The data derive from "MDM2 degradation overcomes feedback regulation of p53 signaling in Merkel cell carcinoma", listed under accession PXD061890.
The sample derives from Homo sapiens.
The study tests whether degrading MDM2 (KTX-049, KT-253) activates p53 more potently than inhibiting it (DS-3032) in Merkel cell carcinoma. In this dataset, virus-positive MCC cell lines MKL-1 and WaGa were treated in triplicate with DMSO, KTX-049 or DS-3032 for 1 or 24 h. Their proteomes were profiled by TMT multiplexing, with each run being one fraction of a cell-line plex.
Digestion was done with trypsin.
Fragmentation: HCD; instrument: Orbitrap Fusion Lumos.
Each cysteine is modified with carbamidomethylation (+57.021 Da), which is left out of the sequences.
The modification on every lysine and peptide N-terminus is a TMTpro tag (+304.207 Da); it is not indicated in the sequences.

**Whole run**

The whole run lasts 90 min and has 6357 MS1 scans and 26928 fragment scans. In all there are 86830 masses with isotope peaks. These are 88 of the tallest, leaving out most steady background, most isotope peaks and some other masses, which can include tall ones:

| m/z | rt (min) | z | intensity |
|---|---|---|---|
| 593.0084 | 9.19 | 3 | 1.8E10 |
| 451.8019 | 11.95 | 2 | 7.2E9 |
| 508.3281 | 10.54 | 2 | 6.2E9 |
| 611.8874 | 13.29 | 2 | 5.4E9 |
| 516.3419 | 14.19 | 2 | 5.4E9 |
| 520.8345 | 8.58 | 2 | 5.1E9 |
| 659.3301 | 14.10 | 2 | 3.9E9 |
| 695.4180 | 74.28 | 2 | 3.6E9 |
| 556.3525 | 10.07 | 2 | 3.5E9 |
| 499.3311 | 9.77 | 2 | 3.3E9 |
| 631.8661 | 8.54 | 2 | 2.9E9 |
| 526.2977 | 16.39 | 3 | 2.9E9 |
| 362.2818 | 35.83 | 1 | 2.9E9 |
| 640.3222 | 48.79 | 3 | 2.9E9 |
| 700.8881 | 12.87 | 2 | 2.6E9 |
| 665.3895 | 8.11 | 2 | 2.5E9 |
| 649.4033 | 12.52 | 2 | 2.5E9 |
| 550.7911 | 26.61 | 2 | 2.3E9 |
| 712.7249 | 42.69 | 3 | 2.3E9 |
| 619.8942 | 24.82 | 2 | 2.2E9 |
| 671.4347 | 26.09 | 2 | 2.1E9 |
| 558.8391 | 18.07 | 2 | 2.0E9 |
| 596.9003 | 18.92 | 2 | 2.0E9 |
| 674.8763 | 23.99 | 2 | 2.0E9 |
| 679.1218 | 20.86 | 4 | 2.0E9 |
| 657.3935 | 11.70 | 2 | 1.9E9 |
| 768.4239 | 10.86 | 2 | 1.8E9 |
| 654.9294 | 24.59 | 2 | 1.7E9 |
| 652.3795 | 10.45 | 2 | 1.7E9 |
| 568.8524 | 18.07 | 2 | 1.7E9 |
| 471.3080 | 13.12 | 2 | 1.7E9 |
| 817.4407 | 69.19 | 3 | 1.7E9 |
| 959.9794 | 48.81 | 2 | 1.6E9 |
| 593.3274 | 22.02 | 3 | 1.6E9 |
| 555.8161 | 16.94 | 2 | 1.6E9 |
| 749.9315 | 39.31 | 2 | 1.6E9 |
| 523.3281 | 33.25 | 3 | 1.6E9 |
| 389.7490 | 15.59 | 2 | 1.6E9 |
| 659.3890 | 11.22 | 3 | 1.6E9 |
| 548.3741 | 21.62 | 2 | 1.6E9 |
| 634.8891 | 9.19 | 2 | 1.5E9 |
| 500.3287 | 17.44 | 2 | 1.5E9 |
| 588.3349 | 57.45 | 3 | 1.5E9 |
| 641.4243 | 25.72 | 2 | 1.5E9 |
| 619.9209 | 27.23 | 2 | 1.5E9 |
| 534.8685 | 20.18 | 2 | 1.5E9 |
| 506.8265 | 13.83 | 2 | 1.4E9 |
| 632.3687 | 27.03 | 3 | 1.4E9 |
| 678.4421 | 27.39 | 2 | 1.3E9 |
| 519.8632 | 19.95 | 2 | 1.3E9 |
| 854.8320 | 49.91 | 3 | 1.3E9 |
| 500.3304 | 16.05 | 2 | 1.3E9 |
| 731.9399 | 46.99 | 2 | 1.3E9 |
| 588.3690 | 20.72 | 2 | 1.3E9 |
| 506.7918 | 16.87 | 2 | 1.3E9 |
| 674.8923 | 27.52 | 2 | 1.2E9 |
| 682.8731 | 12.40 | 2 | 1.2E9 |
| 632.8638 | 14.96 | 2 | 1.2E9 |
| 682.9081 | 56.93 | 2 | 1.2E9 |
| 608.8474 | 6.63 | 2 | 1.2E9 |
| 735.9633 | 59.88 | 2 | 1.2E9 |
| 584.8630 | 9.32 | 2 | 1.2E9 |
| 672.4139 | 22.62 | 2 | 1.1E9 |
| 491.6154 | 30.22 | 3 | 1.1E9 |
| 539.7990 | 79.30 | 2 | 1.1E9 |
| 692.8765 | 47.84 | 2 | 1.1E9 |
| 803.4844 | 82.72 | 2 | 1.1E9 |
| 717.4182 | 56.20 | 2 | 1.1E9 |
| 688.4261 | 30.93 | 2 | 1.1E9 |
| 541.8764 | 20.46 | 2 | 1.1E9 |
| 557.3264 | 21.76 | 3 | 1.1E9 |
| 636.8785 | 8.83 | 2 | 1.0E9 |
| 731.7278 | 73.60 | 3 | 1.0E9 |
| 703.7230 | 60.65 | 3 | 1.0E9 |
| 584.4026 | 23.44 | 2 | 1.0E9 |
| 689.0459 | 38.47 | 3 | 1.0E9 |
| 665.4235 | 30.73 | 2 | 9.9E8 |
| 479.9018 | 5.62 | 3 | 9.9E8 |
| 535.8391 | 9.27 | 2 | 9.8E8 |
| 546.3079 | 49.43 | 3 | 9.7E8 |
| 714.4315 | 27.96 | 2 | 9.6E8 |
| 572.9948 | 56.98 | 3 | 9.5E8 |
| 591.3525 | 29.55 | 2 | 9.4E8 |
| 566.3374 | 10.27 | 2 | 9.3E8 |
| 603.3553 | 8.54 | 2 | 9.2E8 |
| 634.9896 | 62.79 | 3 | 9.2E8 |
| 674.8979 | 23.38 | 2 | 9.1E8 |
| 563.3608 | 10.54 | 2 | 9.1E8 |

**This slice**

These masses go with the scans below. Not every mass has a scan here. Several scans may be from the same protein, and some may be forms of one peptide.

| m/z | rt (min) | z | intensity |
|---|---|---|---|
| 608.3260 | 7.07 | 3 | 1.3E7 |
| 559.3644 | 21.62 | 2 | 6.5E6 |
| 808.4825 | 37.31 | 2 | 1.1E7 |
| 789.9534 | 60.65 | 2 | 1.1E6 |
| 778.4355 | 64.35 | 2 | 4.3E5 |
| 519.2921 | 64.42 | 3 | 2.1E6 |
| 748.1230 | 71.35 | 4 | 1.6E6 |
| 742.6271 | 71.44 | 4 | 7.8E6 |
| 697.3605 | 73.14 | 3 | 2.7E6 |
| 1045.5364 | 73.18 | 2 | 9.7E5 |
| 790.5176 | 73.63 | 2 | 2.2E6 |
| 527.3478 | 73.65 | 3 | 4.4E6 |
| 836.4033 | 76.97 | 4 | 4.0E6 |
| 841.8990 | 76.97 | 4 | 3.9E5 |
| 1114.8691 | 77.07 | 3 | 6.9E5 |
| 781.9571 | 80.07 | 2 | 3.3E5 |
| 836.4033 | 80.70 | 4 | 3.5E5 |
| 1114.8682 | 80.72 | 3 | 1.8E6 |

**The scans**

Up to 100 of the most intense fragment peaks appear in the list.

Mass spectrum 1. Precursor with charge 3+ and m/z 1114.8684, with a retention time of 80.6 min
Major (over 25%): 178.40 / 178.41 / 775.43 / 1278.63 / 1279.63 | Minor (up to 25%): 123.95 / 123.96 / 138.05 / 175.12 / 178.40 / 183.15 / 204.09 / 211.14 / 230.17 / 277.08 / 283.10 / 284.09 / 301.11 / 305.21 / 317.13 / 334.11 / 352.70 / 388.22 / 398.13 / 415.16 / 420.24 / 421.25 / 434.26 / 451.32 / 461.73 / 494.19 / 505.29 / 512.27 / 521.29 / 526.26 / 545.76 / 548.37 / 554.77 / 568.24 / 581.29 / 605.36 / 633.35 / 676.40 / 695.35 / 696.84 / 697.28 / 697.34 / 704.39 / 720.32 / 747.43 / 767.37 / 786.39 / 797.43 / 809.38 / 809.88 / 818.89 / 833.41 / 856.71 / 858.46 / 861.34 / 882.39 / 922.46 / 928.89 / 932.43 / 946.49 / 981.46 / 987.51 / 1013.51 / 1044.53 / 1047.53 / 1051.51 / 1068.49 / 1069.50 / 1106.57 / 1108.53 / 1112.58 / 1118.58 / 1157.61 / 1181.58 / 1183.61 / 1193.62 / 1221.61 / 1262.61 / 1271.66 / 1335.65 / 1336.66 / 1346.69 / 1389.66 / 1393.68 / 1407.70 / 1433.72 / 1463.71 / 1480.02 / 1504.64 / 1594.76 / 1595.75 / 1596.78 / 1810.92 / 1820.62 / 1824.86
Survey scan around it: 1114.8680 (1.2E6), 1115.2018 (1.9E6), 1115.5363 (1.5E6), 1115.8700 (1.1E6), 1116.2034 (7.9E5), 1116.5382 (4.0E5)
Leading candidate: EAQAAM[Oxidation]EGLNGQDLMGQPISVDWCFVR [99%]
Peak labels: y1 = 175.12 | int GQD = 301.11 | intact tag = 305.21 | int MGQ = 317.13 | int M[Oxidation]EG = 334.11 | int NGQD = 415.16 | y3 = 421.25 | b1 = 434.26 | int WCF = 494.19 | b2 = 505.29 | int PISVD = 512.27 | y4 = 581.29 | a3 = 605.36 | b3 = 633.35 | a4 = 676.40 | b4 = 704.39 | a5 = 747.43 | y5 = 767.37 | b5 = 775.43 | b6-CH4SO = 858.46 | y6 = 882.39 | b6 = 922.46 | y7 = 981.46 | b7-CH4SO = 987.51 | b8-CH4SO = 1044.53 | b7 = 1051.51 | y8 = 1068.49 | y8 M+1 = 1069.50 | b8 = 1108.53 | b9-CH4SO = 1157.61 | y9 = 1181.58 | a9 = 1193.62 | b9 = 1221.61 | b10-CH4SO = 1271.66 | y10 = 1278.63 | y10 M+1 = 1279.63 | b10 = 1335.65 | b10 M+1 = 1336.66 | y11-NH3 = 1389.66 | y12 = 1463.71 | y13 = 1594.76 | y13 M+1 = 1595.75

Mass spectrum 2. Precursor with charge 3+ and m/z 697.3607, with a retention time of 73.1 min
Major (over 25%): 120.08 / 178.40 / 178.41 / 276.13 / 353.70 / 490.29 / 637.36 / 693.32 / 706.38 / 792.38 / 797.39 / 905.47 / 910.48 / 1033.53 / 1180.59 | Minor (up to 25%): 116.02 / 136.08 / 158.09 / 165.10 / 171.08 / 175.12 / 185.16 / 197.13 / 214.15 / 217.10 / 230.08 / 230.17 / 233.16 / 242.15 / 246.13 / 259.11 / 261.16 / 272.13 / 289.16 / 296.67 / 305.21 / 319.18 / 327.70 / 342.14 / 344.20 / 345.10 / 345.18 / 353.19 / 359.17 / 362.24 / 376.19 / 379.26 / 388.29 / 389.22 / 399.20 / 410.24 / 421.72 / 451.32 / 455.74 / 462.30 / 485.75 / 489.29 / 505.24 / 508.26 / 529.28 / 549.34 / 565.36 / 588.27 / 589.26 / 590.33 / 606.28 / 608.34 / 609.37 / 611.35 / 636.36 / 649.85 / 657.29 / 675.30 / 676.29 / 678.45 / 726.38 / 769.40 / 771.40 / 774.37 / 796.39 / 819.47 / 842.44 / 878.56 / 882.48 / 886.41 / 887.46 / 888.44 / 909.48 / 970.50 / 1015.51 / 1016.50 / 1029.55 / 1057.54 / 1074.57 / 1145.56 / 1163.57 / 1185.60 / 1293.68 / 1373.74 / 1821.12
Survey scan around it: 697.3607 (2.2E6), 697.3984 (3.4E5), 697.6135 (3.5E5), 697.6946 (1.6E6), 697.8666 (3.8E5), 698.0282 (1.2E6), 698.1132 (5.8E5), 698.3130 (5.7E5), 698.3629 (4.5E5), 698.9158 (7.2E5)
Leading candidate: GQFCIFQLVSTESNR [99%]
Peak labels: immonium F = 120.08 | y1-NH3 = 158.09 | y1 = 175.12 | int QL-CO = 214.15 | int IF-CO = 233.16 | int QL = 242.15 | int IF = 261.16 | y2-NH3 = 272.13 | int QF = 276.13 | y2 = 289.16 | intact tag = 305.21 | y3-NH3 = 359.17 | b1 = 362.24 | y3 = 376.19 | int IFQ = 389.22 | a2 = 462.30 | b2 = 490.29 | y4 = 505.24 | y9-H2O++ = 508.26 | y5-H2O = 588.27 | y5-NH3 = 589.26 | y5 = 606.28 | a3 = 609.37 | b3 = 637.36 | y6-H2O = 675.30 | y6-NH3 = 676.29 | y6 = 693.32 | a4 = 769.40 | y7-H2O = 774.37 | y7 = 792.38 | b4 = 797.39 | a5 = 882.48 | y8-H2O = 887.46 | y8-NH3 = 888.44 | y8 = 905.47 | b5 = 910.48 | y9-H2O = 1015.51 | y9-NH3 = 1016.50 | a6 = 1029.55 | y9 = 1033.53 | b6 = 1057.54 | y10-NH3 = 1163.57 | y10 = 1180.59 | b7 = 1185.60 | y11 = 1293.68

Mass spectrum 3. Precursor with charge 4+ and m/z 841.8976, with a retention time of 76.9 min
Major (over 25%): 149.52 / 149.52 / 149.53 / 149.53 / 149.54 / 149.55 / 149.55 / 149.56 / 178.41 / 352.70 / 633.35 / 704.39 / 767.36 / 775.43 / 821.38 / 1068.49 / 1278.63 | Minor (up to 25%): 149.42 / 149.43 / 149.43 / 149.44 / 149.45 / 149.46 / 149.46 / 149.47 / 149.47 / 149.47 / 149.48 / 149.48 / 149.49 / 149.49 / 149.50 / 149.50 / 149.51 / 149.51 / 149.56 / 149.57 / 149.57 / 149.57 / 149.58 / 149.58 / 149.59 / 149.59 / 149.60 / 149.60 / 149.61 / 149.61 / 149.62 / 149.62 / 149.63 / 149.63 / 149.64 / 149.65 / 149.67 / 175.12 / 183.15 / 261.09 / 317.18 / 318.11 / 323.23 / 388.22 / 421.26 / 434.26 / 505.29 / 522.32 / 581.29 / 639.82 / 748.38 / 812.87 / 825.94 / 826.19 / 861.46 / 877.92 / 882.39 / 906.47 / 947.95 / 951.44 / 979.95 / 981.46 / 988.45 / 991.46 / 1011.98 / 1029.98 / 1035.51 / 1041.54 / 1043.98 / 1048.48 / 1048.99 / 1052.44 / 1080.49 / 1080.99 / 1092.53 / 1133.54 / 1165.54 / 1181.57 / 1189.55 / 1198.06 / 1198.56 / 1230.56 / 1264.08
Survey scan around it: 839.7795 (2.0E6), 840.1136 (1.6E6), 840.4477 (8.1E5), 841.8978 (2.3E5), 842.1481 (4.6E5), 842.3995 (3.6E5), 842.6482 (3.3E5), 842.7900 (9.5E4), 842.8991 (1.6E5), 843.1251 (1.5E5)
Against scan 1, this peptide measures about 21.98 Da heavier. Shared peaks include scan 1's y3, y4, y5, y6, y7, y8, y9 and y10.
Leading candidate: EAQAAMEGLNGQDLM[Oxidation]GQPISVDWCFVR and a sodium ion in place of a proton (+21.982 Da), position not fixed by the fragments [90%]
Peak labels: y1 = 175.12 | int MEG = 318.11 | y3 = 421.26 | b1 = 434.26 | b2 = 505.29 | y4 = 581.29 | b3 = 633.35 | y10++ = 639.82 | b4 = 704.39 | y5 = 767.36 | b5 = 775.43 | y6 = 882.39 | b6 = 906.47 | y7 = 981.46 | b7 = 1035.51 | y18-CH4SO++ = 1048.48 | y18-CH4SO++ M+1 = 1048.99 | y8 = 1068.49 | y18++ = 1080.49 | y18++ M+1 = 1080.99 | b8 = 1092.53 | y20-CH4SO++ = 1133.54 | y20++ = 1165.54 | y9 = 1181.57 | y10 = 1278.63

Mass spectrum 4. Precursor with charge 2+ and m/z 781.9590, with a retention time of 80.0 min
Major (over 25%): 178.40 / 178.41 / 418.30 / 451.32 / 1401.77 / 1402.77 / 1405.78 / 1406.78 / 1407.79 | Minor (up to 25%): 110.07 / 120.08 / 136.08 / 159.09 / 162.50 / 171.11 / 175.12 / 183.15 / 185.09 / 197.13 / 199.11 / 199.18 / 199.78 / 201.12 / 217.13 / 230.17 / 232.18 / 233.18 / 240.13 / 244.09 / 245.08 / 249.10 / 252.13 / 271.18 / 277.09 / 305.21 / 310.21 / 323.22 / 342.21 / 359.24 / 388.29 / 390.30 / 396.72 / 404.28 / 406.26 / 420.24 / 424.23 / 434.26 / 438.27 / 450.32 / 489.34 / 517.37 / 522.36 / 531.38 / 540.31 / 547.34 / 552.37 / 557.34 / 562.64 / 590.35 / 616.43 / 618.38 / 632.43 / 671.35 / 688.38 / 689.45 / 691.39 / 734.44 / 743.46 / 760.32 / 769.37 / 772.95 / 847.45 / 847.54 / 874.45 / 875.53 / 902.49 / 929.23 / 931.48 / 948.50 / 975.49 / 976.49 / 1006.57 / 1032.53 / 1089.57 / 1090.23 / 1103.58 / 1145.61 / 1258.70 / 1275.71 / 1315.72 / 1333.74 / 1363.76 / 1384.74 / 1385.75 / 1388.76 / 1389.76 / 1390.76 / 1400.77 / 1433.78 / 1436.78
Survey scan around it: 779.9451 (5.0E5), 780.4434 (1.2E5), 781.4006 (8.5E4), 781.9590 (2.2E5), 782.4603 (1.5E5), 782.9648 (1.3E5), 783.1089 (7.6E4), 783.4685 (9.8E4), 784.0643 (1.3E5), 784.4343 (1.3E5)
Leading candidate: LLTGWMPTAIR [99%]
Peak labels: immonium W = 159.09 | y1 = 175.12 | y2-NH3 = 271.18 | intact tag = 305.21 | y3-NH3 = 342.21 | y3 = 359.24 | a1 = 390.30 | b1 = 418.30 | b2 = 531.38 | y5-NH3 = 540.31 | y5 = 557.34 | b3 = 632.43 | y6-NH3 = 671.35 | y6 = 688.38 | b4 = 689.45 | prec-H2O++ = 772.95 | a5 = 847.54 | y7 = 874.45 | b5 = 875.53 | y8 = 931.48 | b6 = 1006.57 | y9 = 1032.53 | y10 = 1145.61 | b9 = 1275.71

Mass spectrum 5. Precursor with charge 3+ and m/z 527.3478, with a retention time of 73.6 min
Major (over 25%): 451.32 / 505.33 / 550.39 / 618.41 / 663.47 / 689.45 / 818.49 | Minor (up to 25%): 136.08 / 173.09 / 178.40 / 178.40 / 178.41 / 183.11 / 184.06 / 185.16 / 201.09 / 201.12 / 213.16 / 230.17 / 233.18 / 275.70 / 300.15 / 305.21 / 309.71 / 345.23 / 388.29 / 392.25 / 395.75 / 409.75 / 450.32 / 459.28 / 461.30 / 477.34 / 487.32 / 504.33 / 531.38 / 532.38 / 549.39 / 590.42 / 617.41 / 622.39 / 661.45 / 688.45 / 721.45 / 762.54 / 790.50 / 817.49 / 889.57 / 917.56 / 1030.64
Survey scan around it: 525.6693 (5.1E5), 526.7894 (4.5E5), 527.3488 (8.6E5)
Leading candidate: SLIAEVLVK [99%]
Peak labels: int AE-CO = 173.09 | int VL-CO = 185.16 | int AE = 201.09 | int VL = 213.16 | y2++ = 275.70 | int AEV = 300.15 | intact tag = 305.21 | b1 = 392.25 | y1 = 451.32 | a2 = 477.34 | b2-H2O = 487.32 | b2 = 505.33 | y2-H2O = 532.38 | y2 = 550.39 | a3 = 590.42 | b3 = 618.41 | a4 = 661.45 | y3 = 663.47 | b4 = 689.45 | y4 = 762.54 | a5 = 790.50 | b5 = 818.49 | a6 = 889.57 | b6 = 917.56 | b7 = 1030.64

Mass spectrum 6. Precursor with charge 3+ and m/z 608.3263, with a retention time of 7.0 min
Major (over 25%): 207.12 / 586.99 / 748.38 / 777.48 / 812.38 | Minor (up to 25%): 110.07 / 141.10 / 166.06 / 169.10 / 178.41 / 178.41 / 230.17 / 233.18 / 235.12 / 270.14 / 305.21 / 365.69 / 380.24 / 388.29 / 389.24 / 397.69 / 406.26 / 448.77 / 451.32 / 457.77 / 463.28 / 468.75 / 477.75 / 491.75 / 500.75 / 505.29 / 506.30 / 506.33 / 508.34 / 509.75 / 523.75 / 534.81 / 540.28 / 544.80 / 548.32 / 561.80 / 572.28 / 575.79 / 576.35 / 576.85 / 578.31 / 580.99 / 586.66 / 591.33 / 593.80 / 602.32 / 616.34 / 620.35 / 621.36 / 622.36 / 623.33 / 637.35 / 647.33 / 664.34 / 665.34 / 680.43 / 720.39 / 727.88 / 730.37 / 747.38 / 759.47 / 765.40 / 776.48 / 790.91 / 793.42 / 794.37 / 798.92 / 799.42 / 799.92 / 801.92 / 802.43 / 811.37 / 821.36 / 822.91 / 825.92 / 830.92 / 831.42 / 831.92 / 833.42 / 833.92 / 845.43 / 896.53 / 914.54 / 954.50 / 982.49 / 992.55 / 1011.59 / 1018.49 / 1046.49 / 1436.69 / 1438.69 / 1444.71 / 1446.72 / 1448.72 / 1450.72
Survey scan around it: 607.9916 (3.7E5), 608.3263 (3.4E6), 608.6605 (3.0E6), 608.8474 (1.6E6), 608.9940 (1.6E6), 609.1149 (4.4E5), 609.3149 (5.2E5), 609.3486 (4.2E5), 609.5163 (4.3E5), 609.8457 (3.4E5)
Leading candidate: TGN[Deamidated]SM[Oxidation]PHPATGK [99%]
Peak labels: immonium H = 110.07 | int PA-CO = 141.10 | int PA = 169.10 | int PH-CO = 207.12 | int PH = 235.12 | int PAT = 270.14 | intact tag = 305.21 | y5-H2O++ = 380.24 | y5++ = 389.24 | b1 = 406.26 | y6-H2O++ = 448.77 | y1 = 451.32 | y6++ = 457.77 | b2 = 463.28 | y7++ = 506.30 | y2 = 508.34 | b7++ = 523.75 | b8++ = 572.28 | b3 = 578.31 | prec-CH4SO+++ = 586.99 | y9-CH4SO++ = 591.33 | prec-H2O+++ = 602.32 | y9++ = 623.33 | a4 = 637.35 | b4-H2O = 647.33 | b4 = 665.34 | y4 = 680.43 | b5-CH4SO = 748.38 | y5-H2O = 759.47 | y5 = 777.48 | b5-H2O = 794.37 | b5 = 812.38 | b6-CH4SO = 845.43 | y6-H2O = 896.53 | y6 = 914.54 | b7-CH4SO = 982.49 | y7 = 1011.59 | a7 = 1018.49 | b7 = 1046.49

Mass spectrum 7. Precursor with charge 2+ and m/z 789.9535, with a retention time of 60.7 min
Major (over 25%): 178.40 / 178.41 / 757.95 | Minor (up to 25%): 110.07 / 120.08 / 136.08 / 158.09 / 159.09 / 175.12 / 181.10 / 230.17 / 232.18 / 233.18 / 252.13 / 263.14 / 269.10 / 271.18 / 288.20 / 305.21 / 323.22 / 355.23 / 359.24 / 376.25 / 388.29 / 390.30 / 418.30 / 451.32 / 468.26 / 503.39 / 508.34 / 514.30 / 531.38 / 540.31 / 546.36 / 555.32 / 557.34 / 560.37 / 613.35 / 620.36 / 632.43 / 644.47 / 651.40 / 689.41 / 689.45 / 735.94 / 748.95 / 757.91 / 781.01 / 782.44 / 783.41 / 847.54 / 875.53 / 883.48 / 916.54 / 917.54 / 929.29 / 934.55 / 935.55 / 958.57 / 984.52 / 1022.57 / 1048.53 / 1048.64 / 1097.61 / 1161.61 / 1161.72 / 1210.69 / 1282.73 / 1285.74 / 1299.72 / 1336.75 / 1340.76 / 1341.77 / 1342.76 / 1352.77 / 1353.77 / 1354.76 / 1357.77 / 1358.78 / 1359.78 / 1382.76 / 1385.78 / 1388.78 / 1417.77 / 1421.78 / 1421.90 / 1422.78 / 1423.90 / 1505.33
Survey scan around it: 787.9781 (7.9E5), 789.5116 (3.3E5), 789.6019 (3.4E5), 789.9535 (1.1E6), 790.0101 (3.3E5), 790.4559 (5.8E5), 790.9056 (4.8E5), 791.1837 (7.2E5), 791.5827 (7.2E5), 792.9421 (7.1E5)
Against scan 4, the neutral mass is about 15.99 Da heavier. The peaks in common include scan 4's b1, b2, b3, b4, b5, y1, y3 and y5. Shifted by that mass: scan 4's b6 to 1022.57, y9 to 1048.53, y10 to 1161.61.
Leading candidate: LLTGWM[Oxidation]PTAIR [90%]
Peak labels: y1-NH3 = 158.09 | immonium W = 159.09 | y1 = 175.12 | y2-NH3 = 271.18 | y2 = 288.20 | intact tag = 305.21 | y3 = 359.24 | a1 = 390.30 | b1 = 418.30 | a2 = 503.39 | b2 = 531.38 | y5-NH3 = 540.31 | y5 = 557.34 | b3 = 632.43 | b4 = 689.45 | prec-CH4SO++ = 757.95 | a5 = 847.54 | b5 = 875.53 | y8-CH4SO = 883.48 | b6-CH4SO = 958.57 | y9-CH4SO = 984.52 | b6 = 1022.57 | y9 = 1048.53 | y10-CH4SO = 1097.61 | y10 = 1161.61

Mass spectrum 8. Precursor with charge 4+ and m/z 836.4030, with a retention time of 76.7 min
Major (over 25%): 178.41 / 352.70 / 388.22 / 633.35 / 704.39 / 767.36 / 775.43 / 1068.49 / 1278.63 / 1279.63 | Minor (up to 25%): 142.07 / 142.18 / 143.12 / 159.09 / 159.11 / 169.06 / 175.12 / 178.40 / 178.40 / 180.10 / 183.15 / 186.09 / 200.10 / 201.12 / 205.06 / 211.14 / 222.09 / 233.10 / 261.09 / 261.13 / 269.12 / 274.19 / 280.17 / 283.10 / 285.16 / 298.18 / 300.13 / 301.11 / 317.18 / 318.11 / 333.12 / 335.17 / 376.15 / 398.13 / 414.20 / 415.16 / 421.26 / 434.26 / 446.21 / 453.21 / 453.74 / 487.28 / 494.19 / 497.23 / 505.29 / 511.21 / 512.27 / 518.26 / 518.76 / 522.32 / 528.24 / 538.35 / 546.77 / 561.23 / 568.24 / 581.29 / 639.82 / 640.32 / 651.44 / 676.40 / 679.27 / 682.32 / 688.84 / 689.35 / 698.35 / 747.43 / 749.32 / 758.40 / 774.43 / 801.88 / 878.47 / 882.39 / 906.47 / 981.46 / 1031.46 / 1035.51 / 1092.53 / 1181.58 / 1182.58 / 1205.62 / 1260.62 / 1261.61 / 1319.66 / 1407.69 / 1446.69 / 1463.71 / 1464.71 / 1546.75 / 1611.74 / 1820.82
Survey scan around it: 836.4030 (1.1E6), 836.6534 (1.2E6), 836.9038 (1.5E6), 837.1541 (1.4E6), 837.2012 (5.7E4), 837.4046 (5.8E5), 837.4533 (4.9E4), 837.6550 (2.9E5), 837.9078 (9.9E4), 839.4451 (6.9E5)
Same neutral mass as scan 1, at another charge, but 4 min earlier. A modification may sit on another residue here, which would move the fragments between the two sites. Shared peaks include scan 1's y4, y5, y6, y7, y8, y9, y10 and y12.
Leading candidate: EAQAAMEGLNGQDLM[Oxidation]GQPISVDWCFVR [99%]
Peak labels: immonium W = 159.09 | y1 = 175.12 | int PI-CO = 183.15 | int GQ = 186.09 | int AQ = 200.10 | int IS = 201.12 | int M[Oxidation]G = 205.06 | int PI = 211.14 | int ME-CO = 233.10 | int ME = 261.09 | int LM[Oxidation] = 261.13 | y2 = 274.19 | int PIS-H2O = 280.17 | int GLN = 285.16 | int PIS = 298.18 | int NGQ = 300.13 | int GQD = 301.11 | int MEG = 318.11 | int M[Oxidation]GQ = 333.12 | int DLM[Oxidation] = 376.15 | int EGLN = 414.20 | int NGQD = 415.16 | y3 = 421.26 | b1 = 434.26 | int LM[Oxidation]GQ = 446.21 | b2-H2O = 487.28 | int WCF = 494.19 | b2 = 505.29 | int PISVD = 512.27 | y4 = 581.29 | b3 = 633.35 | y10++ = 639.82 | y10++ M+1 = 640.32 | a4 = 676.40 | int PISVDW = 698.35 | b4 = 704.39 | a5 = 747.43 | b5-NH3 = 758.40 | y5 = 767.36 | b5 = 775.43 | a6 = 878.47 | y6 = 882.39 | b6 = 906.47 | y7 = 981.46 | b7 = 1035.51 | y8 = 1068.49 | b8 = 1092.53 | y9 = 1181.58 | y9 M+1 = 1182.58 | b9 = 1205.62 | y10-H2O = 1260.62 | y10 = 1278.63 | y10 M+1 = 1279.63 | b10 = 1319.66 | y12-NH3 = 1446.69 | y12 = 1463.71 | y12 M+1 = 1464.71 | y13-CH4SO = 1546.75

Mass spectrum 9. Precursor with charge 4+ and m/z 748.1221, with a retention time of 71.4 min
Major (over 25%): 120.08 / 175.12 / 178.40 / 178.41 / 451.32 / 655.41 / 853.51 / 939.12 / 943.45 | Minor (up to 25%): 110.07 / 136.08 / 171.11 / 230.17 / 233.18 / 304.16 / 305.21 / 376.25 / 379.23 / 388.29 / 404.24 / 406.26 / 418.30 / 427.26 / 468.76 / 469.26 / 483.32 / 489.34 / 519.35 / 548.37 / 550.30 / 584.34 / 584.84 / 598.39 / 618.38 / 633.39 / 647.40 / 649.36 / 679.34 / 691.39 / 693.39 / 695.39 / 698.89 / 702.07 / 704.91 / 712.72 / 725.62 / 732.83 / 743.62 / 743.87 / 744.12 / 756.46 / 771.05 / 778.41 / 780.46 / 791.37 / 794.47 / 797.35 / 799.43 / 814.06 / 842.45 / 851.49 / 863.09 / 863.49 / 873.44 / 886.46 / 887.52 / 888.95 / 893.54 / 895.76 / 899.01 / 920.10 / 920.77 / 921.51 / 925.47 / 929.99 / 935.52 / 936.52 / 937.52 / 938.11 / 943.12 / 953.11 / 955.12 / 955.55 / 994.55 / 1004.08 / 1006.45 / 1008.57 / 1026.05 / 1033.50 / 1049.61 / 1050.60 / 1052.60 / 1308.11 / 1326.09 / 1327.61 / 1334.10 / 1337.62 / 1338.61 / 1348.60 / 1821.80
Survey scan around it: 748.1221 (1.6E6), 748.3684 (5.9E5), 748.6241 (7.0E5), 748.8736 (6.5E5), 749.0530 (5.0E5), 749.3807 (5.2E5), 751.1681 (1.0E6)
Leading candidate: ALECFCQAASEVGKEEFLDR plus a sodium ion in place of a proton (+21.982 Da), site not determined [90%]
Peak labels: immonium F = 120.08 | y1 = 175.12 | intact tag = 305.21 | b1 = 376.25 | b2 = 489.34 | y4 = 550.30 | b3 = 618.38 | y8++ = 649.36 | y5 = 679.34 | y9++ = 698.89 | prec-H2O++++ = 743.62 | prec-NH3++++ = 743.87 | prec-NH3++++ M+1 = 744.12 | b4 = 778.41 | y17+++ = 791.37 | y13++ = 888.95 | b5 = 925.47 | b9-H2O = 1337.62 | b9-NH3 = 1338.61

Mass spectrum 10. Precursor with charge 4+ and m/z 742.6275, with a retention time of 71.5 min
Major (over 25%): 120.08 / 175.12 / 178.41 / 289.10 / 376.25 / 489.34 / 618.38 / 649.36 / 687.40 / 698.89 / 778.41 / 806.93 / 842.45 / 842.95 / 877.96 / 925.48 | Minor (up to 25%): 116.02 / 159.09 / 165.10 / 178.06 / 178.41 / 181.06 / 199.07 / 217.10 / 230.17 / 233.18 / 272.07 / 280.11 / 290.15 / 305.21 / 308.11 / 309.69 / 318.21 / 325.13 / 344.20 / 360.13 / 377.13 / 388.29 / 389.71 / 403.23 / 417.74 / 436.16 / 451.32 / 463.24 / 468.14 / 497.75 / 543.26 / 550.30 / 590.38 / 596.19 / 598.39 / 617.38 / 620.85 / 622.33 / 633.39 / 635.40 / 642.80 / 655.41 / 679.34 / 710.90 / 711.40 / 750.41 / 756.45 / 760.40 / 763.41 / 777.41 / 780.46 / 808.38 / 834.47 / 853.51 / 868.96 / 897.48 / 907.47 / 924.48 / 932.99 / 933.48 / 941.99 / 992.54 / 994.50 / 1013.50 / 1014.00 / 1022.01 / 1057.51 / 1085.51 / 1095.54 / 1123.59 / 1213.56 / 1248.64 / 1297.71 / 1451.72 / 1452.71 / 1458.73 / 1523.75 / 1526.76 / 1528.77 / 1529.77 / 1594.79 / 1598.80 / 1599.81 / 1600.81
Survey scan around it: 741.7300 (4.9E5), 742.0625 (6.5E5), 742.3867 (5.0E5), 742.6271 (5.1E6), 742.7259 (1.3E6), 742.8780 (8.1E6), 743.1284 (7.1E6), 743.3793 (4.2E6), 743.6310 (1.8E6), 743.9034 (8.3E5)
Compared with scan 9, this peptide measures about 21.98 Da lighter. Recurring here: scan 9's b3, b4, b5, y1, y4, y5, y8++ and y9++. Moved by the same mass, divided by the ion's charge: that scan's y13++ to 877.96.
Leading candidate: ALECFCQAASEVGKEEFLDR [99%]
Peak labels: immonium F = 120.08 | y1 = 175.12 | int CF-CO = 280.11 | int CQ = 289.10 | y2 = 290.15 | intact tag = 305.21 | int CF = 308.11 | int CQA = 360.13 | b1 = 376.25 | y3 = 403.23 | int FCQ = 436.16 | int CFC = 468.14 | b2 = 489.34 | y4 = 550.30 | a3 = 590.38 | int CFCQ = 596.19 | b3 = 618.38 | y7++ = 620.85 | y8++ = 649.36 | y5 = 679.34 | y9++ = 698.89 | a4 = 750.41 | b4-H2O = 760.40 | y10++ = 763.41 | b4 = 778.41 | y11++ = 806.93 | y6 = 808.38 | y12++ = 842.45 | y12++ M+1 = 842.95 | y13-H2O++ = 868.96 | y13++ = 877.96 | a5 = 897.48 | b5-H2O = 907.47 | b5 = 925.48 | y14-H2O++ = 932.99 | y14-NH3++ = 933.48 | y14++ = 941.99 | y15-NH3++ = 1013.50 | y15-NH3++ M+1 = 1014.00 | y15++ = 1022.01 | a6 = 1057.51 | b6 = 1085.51 | y16++ = 1095.54 | b7 = 1213.56 | y8 = 1297.71

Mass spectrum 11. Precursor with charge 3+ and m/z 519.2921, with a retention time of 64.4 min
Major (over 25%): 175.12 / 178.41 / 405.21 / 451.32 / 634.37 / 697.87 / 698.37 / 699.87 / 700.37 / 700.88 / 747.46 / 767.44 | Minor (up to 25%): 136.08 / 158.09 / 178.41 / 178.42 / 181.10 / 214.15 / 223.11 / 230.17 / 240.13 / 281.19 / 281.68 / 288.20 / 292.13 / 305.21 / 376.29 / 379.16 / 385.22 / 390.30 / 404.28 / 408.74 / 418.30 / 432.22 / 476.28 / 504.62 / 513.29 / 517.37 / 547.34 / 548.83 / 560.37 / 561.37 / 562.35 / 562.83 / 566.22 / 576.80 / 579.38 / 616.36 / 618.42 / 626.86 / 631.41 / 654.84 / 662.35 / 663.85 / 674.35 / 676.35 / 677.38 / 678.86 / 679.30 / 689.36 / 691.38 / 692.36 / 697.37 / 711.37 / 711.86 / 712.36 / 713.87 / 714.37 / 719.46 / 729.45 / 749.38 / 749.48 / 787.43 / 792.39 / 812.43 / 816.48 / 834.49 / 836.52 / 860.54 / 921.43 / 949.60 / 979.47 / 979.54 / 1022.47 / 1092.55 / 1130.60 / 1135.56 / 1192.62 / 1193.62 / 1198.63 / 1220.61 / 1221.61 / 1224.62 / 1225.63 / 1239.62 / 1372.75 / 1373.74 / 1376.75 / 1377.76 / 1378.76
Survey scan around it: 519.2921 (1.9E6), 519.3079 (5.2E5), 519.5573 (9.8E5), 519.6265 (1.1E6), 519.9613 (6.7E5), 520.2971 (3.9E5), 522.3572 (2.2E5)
Leading candidate: VLTELLEQER with a sodium ion in place of a proton (+21.982 Da) (unlocalised) [90%]
Peak labels: y1-NH3 = 158.09 | y1 = 175.12 | y4++ = 292.13 | intact tag = 305.21 | a1 = 376.29 | b1 = 404.28 | y6++ = 405.21 | y3 = 432.22 | prec-H2O+++ = 513.29 | b2 = 517.37 | y4-NH3 = 566.22 | y9++ = 576.80 | b3 = 618.42 | y5-NH3 = 679.30 | a4 = 719.46 | b4-H2O = 729.45 | b4 = 747.46 | y6-NH3 = 792.39 | b5 = 860.54 | y7-NH3 = 921.43 | y8-NH3 = 1022.47 | y9-NH3 = 1135.56

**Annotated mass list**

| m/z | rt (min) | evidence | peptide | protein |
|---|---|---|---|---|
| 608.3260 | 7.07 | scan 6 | TGN[Deamidated]SM[Oxidation]PHPATGK | TCOF1 |
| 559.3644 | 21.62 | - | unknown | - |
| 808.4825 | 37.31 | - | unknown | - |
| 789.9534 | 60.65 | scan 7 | LLTGWM[Oxidation]PTAIR | NUP160 |
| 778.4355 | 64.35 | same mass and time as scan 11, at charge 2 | VLTELLEQER, carrying a sodium ion in place of a proton (+21.982 Da) at an undetermined site | TCOF1 |
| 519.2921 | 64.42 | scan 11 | VLTELLEQER with a sodium ion in place of a proton (+21.982 Da) (unlocalised) | TCOF1 |
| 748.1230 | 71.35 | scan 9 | ALECFCQAASEVGKEEFLDR with a sodium ion in place of a proton (+21.982 Da) (unlocalised) | NUP160 |
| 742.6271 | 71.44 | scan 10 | ALECFCQAASEVGKEEFLDR | NUP160 |
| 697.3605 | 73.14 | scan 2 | GQFCIFQLVSTESNR | NUP160 |
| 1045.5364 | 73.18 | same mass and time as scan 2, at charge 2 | GQFCIFQLVSTESNR | NUP160 |
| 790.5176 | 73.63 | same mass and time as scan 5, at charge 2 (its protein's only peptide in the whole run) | SLIAEVLVK | SCGB1D2 (rests on one peptide) |
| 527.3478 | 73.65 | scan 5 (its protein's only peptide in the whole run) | SLIAEVLVK | SCGB1D2 (rests on one peptide) |
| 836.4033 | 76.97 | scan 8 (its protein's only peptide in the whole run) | EAQAAMEGLNGQDLM[Oxidation]GQPISVDWCFVR | RBM8A (rests on one peptide) |
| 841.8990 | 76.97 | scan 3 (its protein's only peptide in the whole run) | EAQAAMEGLNGQDLM[Oxidation]GQPISVDWCFVR with a sodium ion in place of a proton (+21.982 Da) (unlocalised) | RBM8A (rests on one peptide) |
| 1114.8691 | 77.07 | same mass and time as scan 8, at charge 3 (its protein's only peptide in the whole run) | EAQAAMEGLNGQDLM[Oxidation]GQPISVDWCFVR | RBM8A (rests on one peptide) |
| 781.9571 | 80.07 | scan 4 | LLTGWMPTAIR | NUP160 |
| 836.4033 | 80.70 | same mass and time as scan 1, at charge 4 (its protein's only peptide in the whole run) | EAQAAM[Oxidation]EGLNGQDLMGQPISVDWCFVR | RBM8A (rests on one peptide) |
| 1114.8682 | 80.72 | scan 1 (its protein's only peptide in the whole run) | EAQAAM[Oxidation]EGLNGQDLMGQPISVDWCFVR | RBM8A (rests on one peptide) |

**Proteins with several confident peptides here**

- Scans 2, 4, 7, 9 and 10: 3 peptides of Nuclear pore complex protein Nup160 (NUP160, Q12769). These scans cover residues 266-276, 366-380 and 926-945 of its 1436 residues.
- Scans 6 and 11: 2 peptides of Treacle protein (TCOF1, Q13428). These scans cover residues 135-146 and 1318-1327 of its 1488 residues.